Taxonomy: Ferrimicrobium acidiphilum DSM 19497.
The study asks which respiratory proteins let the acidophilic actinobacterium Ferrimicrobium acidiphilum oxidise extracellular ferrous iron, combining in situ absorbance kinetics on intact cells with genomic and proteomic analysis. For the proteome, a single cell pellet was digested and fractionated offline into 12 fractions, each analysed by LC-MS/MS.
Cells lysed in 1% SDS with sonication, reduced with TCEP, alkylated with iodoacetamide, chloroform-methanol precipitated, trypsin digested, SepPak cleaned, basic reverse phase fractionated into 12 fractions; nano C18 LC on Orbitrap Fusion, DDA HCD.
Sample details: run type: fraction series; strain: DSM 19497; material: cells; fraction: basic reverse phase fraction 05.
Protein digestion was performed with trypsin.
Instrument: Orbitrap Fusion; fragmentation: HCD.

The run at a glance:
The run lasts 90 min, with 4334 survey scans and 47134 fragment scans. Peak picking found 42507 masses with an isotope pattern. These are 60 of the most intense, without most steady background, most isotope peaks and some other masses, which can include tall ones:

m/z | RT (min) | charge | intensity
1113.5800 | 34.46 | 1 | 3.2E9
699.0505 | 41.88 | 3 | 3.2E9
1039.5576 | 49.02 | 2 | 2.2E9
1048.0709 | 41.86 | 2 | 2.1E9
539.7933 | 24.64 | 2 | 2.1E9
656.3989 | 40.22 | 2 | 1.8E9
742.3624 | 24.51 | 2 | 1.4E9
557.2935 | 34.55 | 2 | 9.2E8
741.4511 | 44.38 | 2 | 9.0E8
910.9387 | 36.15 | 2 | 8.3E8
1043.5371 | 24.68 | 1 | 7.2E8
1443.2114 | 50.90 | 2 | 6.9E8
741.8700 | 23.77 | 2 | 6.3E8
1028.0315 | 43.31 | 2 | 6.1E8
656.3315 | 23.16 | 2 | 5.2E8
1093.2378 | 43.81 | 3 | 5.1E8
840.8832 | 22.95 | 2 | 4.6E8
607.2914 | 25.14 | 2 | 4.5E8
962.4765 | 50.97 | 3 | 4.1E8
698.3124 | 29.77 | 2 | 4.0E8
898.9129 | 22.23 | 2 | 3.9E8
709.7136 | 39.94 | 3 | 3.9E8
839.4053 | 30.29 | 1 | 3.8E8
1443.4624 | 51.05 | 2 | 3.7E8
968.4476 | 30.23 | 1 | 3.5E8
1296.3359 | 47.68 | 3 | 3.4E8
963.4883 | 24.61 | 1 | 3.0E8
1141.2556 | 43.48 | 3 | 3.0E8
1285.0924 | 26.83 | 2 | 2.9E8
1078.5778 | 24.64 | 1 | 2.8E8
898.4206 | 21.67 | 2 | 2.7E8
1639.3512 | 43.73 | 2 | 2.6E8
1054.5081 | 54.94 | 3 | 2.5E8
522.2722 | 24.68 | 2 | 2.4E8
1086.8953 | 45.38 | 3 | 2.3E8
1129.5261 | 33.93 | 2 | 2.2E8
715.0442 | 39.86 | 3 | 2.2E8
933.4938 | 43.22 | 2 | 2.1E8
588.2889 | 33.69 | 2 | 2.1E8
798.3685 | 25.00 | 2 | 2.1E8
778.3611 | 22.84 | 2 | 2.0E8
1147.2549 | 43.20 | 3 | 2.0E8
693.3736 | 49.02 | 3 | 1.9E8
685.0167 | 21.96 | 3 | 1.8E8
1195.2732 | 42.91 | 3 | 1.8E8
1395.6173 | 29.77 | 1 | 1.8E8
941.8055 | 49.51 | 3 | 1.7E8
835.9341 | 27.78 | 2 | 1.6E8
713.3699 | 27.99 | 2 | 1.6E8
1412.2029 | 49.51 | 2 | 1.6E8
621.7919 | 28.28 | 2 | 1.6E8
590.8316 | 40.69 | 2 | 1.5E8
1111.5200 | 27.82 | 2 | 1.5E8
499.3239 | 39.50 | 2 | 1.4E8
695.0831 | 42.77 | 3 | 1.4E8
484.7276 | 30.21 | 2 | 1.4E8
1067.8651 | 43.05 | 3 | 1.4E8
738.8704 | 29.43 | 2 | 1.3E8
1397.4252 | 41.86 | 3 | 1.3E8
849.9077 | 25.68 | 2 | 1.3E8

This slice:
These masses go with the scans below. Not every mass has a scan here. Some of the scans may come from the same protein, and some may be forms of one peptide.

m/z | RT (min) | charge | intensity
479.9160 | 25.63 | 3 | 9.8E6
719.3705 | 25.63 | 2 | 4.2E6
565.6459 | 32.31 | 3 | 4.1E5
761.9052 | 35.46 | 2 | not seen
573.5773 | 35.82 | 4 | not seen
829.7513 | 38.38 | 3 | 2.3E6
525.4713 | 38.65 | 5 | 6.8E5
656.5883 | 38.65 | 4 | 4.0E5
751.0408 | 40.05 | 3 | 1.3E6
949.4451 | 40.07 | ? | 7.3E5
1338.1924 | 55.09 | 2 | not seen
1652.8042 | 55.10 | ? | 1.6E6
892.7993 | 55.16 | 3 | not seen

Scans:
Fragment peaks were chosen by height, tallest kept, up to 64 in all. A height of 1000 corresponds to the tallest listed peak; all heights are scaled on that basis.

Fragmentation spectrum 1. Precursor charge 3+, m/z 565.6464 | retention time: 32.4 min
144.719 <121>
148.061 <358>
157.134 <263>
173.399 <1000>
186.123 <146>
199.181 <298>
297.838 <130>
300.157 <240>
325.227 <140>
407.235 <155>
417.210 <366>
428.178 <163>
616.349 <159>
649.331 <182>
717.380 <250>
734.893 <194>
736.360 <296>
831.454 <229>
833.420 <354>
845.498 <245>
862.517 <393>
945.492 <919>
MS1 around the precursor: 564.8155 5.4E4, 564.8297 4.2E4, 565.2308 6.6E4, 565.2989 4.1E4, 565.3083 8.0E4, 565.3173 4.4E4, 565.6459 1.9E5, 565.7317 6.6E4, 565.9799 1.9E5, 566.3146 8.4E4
Marked peaks: 199.181 a2 | 417.210 y8++ | 649.331 y6 | 734.893 y15++ | 736.360 y7 | 833.420 y8 | 862.517 b9
Candidate peptides:
1. LIGVHLTGAPSGWTSAK (confidence 90%)
Protein: aconitate hydratase (acoA3, A0A0D8FRU2)

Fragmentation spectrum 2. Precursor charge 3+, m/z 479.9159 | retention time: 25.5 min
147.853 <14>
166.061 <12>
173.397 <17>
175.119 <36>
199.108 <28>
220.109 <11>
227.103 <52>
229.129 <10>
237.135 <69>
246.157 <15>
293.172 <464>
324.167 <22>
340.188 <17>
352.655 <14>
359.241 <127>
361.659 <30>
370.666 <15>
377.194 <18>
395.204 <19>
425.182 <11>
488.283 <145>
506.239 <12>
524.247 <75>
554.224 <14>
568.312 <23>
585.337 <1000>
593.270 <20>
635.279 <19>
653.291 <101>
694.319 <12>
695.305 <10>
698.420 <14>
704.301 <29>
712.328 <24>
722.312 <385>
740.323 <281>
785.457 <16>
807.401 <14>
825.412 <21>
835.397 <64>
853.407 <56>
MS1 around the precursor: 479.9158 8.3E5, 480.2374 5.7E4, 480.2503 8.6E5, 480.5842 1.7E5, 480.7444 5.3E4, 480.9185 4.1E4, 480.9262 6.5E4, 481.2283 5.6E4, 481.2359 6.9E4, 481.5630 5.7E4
Marked peaks: 175.119 y1 | 199.108 internal PE-CO | 227.103 internal PE | 229.129 y2-NH3 | 237.135 b2 | 246.157 y2 | 293.172 y5++ | 324.167 b3 | 340.188 internal LPE | 359.241 y3 | 361.659 b7-H2O++ | 370.666 b7++ | 377.194 b4-H2O | 395.204 b4 | 425.182 internal HSAE | 488.283 y4 | 506.239 b5-H2O | 524.247 b5 | 568.312 y5-NH3 | 585.337 y5 | 635.279 b6-H2O | 653.291 b6 | 698.420 y6 | 712.328 a7 | 722.312 b7-H2O | 740.323 b7 | 785.457 y7 | 825.412 a8 | 835.397 b8-H2O | 853.407 b8
Candidate peptides:
1. VHSAEESLPEIAR (confidence 99%)
Protein: aconitate hydratase (acoA3, A0A0D8FRU2)

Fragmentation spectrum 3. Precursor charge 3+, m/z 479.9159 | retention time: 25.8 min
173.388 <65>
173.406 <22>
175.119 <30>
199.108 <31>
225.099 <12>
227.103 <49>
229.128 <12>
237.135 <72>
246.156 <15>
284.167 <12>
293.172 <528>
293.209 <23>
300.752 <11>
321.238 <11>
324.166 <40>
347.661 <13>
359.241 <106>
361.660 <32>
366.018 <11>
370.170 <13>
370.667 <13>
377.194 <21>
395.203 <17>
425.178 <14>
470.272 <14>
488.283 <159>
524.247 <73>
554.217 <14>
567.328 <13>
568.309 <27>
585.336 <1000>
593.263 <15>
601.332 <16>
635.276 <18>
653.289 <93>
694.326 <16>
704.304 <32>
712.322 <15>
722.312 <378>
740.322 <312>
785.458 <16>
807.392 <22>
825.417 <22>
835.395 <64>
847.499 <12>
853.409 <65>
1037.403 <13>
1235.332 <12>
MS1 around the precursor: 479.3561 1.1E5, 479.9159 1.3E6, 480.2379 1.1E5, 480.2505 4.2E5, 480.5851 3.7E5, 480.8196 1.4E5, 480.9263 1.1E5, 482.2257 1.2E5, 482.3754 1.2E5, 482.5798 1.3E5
The same precursor as scan 2 and at about the same time. Recurring here: that scan's b8, y1, y2, y3, y4, y5, y5++ and y7.
Marked peaks: 175.119 y1 | 199.108 internal PE-CO | 225.099 internal HS | 227.103 internal PE | 229.128 y2-NH3 | 237.135 b2 | 246.156 y2 | 284.167 y5-H2O++ | 293.172 y5++ | 324.166 b3 | 359.241 y3 | 361.660 b7-H2O++ | 370.667 b7++ | 377.194 b4-H2O | 395.203 b4 | 425.178 internal HSAE | 470.272 y4-H2O | 488.283 y4 | 524.247 b5 | 567.328 y5-H2O | 568.309 y5-NH3 | 585.336 y5 | 635.276 b6-H2O | 653.289 b6 | 712.322 a7 | 722.312 b7-H2O | 740.322 b7 | 785.458 y7 | 825.417 a8 | 835.395 b8-H2O | 853.409 b8
Candidate peptides:
1. VHSAEESLPEIAR (confidence 99%)
Protein: aconitate hydratase (acoA3, A0A0D8FRU2)

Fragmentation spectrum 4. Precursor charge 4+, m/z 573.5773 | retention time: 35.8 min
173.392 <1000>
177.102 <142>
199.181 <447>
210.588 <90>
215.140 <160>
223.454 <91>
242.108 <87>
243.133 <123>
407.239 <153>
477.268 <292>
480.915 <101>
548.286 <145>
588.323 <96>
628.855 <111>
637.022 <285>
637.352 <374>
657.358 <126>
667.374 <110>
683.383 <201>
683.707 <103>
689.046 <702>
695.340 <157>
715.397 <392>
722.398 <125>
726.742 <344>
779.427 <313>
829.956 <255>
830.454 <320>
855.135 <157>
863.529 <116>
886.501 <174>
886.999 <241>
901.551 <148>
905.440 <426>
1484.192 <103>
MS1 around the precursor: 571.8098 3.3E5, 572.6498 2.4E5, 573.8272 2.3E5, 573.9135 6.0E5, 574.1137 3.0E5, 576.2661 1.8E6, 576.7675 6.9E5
Marked peaks: 199.181 a2 | 215.140 internal LT | 477.268 y13+++ | 637.022 y18+++ | 637.352 y18+++ 13C | 689.046 y20+++ | 715.397 y13++ | 726.742 y21+++ | 779.427 y15++ | 829.956 y16++ | 830.454 b17-NH3++ | 886.501 y17++ | 886.999 y17++ 13C | 901.551 y8
Candidate peptides:
1. LIGVHLTGAPSGWTSAKDVILR (confidence 90%)
Protein: aconitate hydratase (acoA3, A0A0D8FRU2)

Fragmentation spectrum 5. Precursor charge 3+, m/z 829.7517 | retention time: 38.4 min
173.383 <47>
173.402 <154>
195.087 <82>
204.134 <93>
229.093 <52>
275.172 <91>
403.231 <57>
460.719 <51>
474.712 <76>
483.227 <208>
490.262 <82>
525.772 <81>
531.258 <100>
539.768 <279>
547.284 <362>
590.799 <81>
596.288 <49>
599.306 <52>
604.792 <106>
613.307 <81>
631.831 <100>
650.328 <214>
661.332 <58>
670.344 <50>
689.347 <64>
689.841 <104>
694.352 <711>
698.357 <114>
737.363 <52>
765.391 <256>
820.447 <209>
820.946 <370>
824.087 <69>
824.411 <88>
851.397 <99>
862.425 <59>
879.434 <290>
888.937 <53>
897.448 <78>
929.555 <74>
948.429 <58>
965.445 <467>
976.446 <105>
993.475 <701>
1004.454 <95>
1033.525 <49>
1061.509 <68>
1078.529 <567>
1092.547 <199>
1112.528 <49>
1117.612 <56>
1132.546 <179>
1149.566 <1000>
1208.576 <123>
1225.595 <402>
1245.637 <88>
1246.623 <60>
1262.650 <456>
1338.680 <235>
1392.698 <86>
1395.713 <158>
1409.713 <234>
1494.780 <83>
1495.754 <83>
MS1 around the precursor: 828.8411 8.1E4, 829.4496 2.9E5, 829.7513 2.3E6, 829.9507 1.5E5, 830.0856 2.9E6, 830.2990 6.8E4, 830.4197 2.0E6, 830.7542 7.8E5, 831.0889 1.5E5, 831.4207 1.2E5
Marked peaks: 195.087 b2 | 204.134 y2 | 229.093 internal NN | 275.172 y3 | 403.231 y4 | 474.712 b9-NH3++ | 483.227 b9++ | 490.262 y5 | 531.258 b10-NH3++ | 539.768 b10++ | 547.284 y6 | 604.792 b11-NH3++ | 613.307 b11++ | 631.831 y13++ | 650.328 b6 | 661.332 b12-NH3++ | 689.347 b13-H2O++ | 689.841 b13-NH3++ | 694.352 y7 | 698.357 b13++ | 737.363 b7 | 765.391 y8 | 851.397 b8 | 879.434 y9 | 888.937 b17-NH3++ | 897.448 b17++ | 948.429 b9-NH3 | 965.445 b9 | 976.446 y10-NH3 | 993.475 y10 | 1061.509 b10-NH3 | 1078.529 b10 | 1092.547 y11 | 1132.546 y12-NH3 | 1149.566 y12 | 1208.576 b11-NH3 | 1225.595 b11 | 1245.637 y13-NH3 | 1262.650 y13 | 1338.680 b12 | 1392.698 y14-NH3 | 1395.713 b13 | 1409.713 y14 | 1494.780 b14
Candidate peptides:
1. GHLDNISNNLFLGVNNAFGSQAGK (confidence 99%)
Protein: aconitate hydratase (acoA3, A0A0D8FRU2)

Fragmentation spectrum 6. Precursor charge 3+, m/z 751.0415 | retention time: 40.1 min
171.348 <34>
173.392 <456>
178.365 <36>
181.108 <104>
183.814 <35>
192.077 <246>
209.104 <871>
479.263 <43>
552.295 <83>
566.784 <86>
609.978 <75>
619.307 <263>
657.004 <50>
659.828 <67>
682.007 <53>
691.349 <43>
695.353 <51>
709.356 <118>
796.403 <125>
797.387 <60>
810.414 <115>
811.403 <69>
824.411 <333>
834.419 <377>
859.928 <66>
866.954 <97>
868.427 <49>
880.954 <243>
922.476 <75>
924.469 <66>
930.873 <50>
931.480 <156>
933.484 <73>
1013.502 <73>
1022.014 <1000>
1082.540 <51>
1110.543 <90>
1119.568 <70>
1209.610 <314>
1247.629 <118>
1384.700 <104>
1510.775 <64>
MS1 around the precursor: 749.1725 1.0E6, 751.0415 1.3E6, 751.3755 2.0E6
Marked peaks: 181.108 a2 | 209.104 b2 | 552.295 internal PFGHI | 566.784 b11++ | 659.828 b12++ | 709.356 b13++ | 834.419 y7 | 859.928 b16++ | 933.484 y8 | 1022.014 y18++ | 1119.568 y9 | 1247.629 y11 | 1384.700 y12
Candidate peptides:
1. AHPGDYLLHGAWVPFGHITY (confidence 90%)
Protein: Acyl-homoserine lactone acylase QuiP (quiP, A0A0D8FX35)

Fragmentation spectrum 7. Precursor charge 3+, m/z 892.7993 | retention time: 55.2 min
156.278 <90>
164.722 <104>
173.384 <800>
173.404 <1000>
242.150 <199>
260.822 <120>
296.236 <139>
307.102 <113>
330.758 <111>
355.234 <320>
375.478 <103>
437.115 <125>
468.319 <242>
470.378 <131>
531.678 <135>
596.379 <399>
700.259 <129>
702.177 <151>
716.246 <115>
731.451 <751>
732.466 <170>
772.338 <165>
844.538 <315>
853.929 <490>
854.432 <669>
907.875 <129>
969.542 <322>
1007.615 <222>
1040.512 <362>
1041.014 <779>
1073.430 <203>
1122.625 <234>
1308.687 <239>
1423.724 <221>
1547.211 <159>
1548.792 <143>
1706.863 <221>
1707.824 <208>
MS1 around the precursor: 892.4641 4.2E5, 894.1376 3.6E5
Marked peaks: 242.150 b2 | 355.234 b3 | 468.319 b4 | 596.379 b5 | 700.259 internal PWDGED | 731.451 y7 | 844.538 y8 | 853.929 y15++ | 854.432 y15++ 13C | 969.542 b8 | 1040.512 y18++ | 1041.014 y18++ 13C | 1122.625 y10 | 1308.687 y12 | 1423.724 y13 | 1706.863 y15
Candidate peptides:
1. LQLLQPFEPWDGEDYLGLAVLMK isolated at M+1 (confidence 99%)
Protein: aconitate hydratase (acoA3, A0A0D8FRU2)

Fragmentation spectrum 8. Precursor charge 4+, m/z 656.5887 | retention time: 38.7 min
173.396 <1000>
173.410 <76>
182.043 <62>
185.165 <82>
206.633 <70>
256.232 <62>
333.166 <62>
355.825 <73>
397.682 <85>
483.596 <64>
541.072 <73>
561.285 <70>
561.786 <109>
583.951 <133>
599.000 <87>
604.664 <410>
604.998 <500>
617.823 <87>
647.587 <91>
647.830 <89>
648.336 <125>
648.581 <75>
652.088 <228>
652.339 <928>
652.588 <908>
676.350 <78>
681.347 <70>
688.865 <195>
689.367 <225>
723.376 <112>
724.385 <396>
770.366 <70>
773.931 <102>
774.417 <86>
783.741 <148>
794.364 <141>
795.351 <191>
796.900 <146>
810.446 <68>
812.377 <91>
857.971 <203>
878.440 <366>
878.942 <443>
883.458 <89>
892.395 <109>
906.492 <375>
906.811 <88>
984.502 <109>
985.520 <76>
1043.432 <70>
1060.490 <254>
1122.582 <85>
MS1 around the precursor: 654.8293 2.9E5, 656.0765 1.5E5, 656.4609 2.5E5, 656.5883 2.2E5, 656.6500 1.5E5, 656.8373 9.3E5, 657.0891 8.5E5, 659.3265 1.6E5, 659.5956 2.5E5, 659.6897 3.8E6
Marked peaks: 333.166 b6-H2O++ | 397.682 b7-H2O++ | 561.285 y9++ | 604.664 y17+++ | 604.998 y17+++ 13C | 617.823 y10++ | 652.088 precursor-H2O++++ | 652.339 precursor-NH3++++ | 652.588 precursor-NH3++++ 13C | 688.865 y12++ | 689.367 y12++ 13C | 724.385 y13++ | 770.366 y6 | 773.931 y14++ | 794.364 b7-H2O | 795.351 b7-NH3 | 812.377 b7 | 857.971 y16++ | 883.458 y7 | 892.395 b8-NH3 | 906.492 y17++ | 984.502 y8 | 1060.490 b10-NH3
Candidate peptides:
1. QFNGVHEPPAVAAALHTLSHWNAR (confidence 90%)
Protein: Acyl-homoserine lactone acylase QuiP (quiP, A0A0D8FX35)

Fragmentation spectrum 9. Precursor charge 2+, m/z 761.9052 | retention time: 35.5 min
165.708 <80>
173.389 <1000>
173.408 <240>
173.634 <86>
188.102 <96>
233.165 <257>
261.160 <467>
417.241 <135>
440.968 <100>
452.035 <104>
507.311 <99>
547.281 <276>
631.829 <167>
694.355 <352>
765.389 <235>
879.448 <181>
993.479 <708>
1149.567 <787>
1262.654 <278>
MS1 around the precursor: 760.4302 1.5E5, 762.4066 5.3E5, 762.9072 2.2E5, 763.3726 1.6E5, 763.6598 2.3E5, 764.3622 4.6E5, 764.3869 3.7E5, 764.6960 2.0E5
Compared with scan 5, this peptide measures about 964.44 Da lighter. The peaks in common include scan 5's y6, y7, y8, y10, y12, y13 and y13++. Shifted by that mass: that scan's b11 to 261.160 (b2 here).
Marked peaks: 233.165 a2 | 261.160 b2 | 547.281 y6 | 631.829 y13++ | 694.355 y7 | 765.389 y8 | 993.479 y10 | 1149.567 y12 | 1262.654 y13
Candidate peptides:
1. LFLGVNNAFGSQAGK (confidence 99%)
Protein: aconitate hydratase (acoA3, A0A0D8FRU2)

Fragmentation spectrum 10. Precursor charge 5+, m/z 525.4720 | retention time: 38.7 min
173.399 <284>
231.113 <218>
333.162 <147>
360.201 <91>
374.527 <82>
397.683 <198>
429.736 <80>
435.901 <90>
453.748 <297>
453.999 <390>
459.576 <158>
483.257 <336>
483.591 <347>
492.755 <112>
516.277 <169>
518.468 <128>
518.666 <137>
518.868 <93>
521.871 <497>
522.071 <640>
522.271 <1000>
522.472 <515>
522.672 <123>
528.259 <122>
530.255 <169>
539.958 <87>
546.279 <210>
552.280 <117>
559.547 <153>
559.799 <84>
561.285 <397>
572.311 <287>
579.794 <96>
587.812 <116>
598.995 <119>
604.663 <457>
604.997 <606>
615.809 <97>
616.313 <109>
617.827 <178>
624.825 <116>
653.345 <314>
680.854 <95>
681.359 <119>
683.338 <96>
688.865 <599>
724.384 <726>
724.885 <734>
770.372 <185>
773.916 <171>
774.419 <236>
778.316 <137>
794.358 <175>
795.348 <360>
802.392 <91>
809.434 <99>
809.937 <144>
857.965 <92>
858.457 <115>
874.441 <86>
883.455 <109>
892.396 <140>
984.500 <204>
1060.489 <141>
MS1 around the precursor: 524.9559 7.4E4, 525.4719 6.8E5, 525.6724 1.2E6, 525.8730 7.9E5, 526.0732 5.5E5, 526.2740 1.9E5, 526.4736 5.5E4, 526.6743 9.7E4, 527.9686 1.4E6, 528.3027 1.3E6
The same neutral mass as scan 8, in a different charge state and at about the same time. The peaks in common include that scan's y8, y9++, y10++, y12++, y13++, y14++, y16++ and y17+++.
Marked peaks: 333.162 b6-H2O++ | 360.201 y3 | 374.527 y9+++ | 397.683 b7-H2O++ | 435.901 y11+++ | 459.576 y12+++ | 483.257 y13+++ | 483.591 y13+++ 13C | 492.755 y8++ | 516.277 y14+++ | 521.871 precursor-H2O^5 | 522.071 precursor-NH3^5 | 522.271 precursor-NH3^5 13C | 522.472 precursor-NH3^5 13C2 | 522.672 precursor-NH3^5 13C3 | 528.259 b5-H2O | 530.255 b10-H2O++ | 539.958 y15+++ | 546.279 y4 | 552.280 y9-H2O++ | 561.285 y9++ | 572.311 y16+++ | 579.794 b11-H2O++ | 604.663 y17+++ | 604.997 y17+++ 13C | 617.827 y10++ | 653.345 y11++ | 688.865 y12++ | 724.384 y13++ | 724.885 y13++ 13C | 770.372 y6 | 773.916 y14++ | 774.419 y14++ 13C | 794.358 b7-H2O | 795.348 b7-NH3 | 809.434 y15++ | 809.937 y15++ 13C | 857.965 y16++ | 883.455 y7 | 892.396 b8-NH3 | 984.500 y8 | 1060.489 b10-NH3
Candidate peptides:
1. QFNGVHEPPAVAAALHTLSHWNAR (confidence 99%)
Protein: Acyl-homoserine lactone acylase QuiP (quiP, A0A0D8FX35)

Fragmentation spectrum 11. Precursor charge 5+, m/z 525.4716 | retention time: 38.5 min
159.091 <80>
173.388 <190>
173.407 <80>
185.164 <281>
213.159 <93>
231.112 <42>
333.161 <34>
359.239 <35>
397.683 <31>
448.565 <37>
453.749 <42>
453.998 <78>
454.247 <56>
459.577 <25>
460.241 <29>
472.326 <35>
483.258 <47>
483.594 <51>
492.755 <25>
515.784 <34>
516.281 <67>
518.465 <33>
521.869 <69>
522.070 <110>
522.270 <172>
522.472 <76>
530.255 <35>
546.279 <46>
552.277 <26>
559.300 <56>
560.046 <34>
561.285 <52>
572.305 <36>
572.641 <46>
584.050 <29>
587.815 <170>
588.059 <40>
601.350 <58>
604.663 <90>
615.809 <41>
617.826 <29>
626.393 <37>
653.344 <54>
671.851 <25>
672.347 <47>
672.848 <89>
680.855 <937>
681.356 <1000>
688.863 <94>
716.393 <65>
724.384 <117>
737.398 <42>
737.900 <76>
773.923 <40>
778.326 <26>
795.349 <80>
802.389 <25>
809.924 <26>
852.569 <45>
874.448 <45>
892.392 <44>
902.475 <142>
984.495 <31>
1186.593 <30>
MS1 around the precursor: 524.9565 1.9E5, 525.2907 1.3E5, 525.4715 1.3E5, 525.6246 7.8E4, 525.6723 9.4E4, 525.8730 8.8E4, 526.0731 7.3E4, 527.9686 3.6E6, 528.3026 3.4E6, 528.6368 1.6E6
The same precursor as scan 10 and at about the same time. The peaks in common include scan 10's y12++, y12+++, y13++, y13+++, y14++, y14+++, y16+++ and y17+++.
Marked peaks: 159.091 immonium W | 333.161 b6-H2O++ | 397.683 b7-H2O++ | 459.577 y12+++ | 483.258 y13+++ | 483.594 y13+++ 13C | 492.755 y8++ | 516.281 y14+++ | 521.869 precursor-H2O^5 | 522.070 precursor-NH3^5 | 522.270 precursor-NH3^5 13C | 522.472 precursor-NH3^5 13C2 | 530.255 b10-H2O++ | 546.279 y4 | 552.277 y9-H2O++ | 561.285 y9++ | 572.305 y16+++ | 572.641 y16+++ 13C | 604.663 y17+++ | 617.826 y10++ | 653.344 y11++ | 688.863 y12++ | 724.384 y13++ | 773.923 y14++ | 795.349 b7-NH3 | 892.392 b8-NH3 | 984.495 y8
Candidate peptides:
1. QFNGVHEPPAVAAALHTLSHWNAR (confidence 90%)
Protein: Acyl-homoserine lactone acylase QuiP (quiP, A0A0D8FX35)
Probably co-isolated: VIWGSKWDELLAR (3+), giving 213.159 b2 | 359.239 y3 | 472.326 y4 | 716.393 y6 | 902.475 y7

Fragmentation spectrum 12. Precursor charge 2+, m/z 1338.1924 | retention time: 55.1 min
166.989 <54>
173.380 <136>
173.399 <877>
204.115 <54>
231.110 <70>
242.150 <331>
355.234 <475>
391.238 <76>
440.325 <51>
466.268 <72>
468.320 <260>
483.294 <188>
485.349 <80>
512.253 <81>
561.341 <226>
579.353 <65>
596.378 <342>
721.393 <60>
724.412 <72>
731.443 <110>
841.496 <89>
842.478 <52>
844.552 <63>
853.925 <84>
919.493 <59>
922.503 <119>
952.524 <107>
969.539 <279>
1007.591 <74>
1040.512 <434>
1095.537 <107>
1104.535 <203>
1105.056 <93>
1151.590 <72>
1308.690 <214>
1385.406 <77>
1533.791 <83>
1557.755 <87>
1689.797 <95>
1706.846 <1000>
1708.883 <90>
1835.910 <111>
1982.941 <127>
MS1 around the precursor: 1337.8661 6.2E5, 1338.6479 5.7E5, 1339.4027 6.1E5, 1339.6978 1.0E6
Marked peaks: 242.150 b2 | 355.234 b3 | 391.238 y3 | 440.325 a4 | 468.320 b4 | 483.294 internal QLLQ | 561.341 y5 | 579.353 b5-NH3 | 596.378 b5 | 731.443 y7 | 853.925 y15++ | 952.524 b8-NH3 | 969.539 b8 | 1007.591 y9 | 1040.512 y18++ | 1095.537 y19-H2O++ | 1104.535 y19++ | 1308.690 y12 | 1689.797 y15-NH3 | 1706.846 y15 | 1835.910 y16 | 1982.941 y17
Candidate peptides:
1. LQLLQPFEPWDGEDYLGLAVLMK (confidence 99%)
Protein: aconitate hydratase (acoA3, A0A0D8FRU2)

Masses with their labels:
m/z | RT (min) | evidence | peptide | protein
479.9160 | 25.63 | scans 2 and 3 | VHSAEESLPEIAR | acoA3
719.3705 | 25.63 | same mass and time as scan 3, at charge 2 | VHSAEESLPEIAR | acoA3
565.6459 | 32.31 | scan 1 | LIGVHLTGAPSGWTSAK | acoA3
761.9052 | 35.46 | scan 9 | LFLGVNNAFGSQAGK | acoA3
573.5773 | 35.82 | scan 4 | LIGVHLTGAPSGWTSAKDVILR | acoA3
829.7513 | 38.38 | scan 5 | GHLDNISNNLFLGVNNAFGSQAGK | acoA3
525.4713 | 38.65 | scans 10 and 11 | QFNGVHEPPAVAAALHTLSHWNAR | quiP
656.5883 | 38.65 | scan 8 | QFNGVHEPPAVAAALHTLSHWNAR | quiP
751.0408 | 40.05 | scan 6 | AHPGDYLLHGAWVPFGHITY | quiP
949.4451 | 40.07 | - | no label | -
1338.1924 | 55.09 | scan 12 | LQLLQPFEPWDGEDYLGLAVLMK | acoA3
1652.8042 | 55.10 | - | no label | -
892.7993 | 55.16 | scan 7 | LQLLQPFEPWDGEDYLGLAVLMK isolated at M+1 | acoA3

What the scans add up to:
- Scans 1, 2, 3, 4, 5, 7, 9 and 12: 6 peptides of aconitate hydratase (acoA3, A0A0D8FRU2). These scans cover residues 201-222, 538-560, 581-604 and 609-621 of its 753 residues.
- Scans 6, 8, 10 and 11: 2 peptides of Acyl-homoserine lactone acylase QuiP (quiP, A0A0D8FX35). These scans cover residues 371-390 and 588-611 of its 821 residues.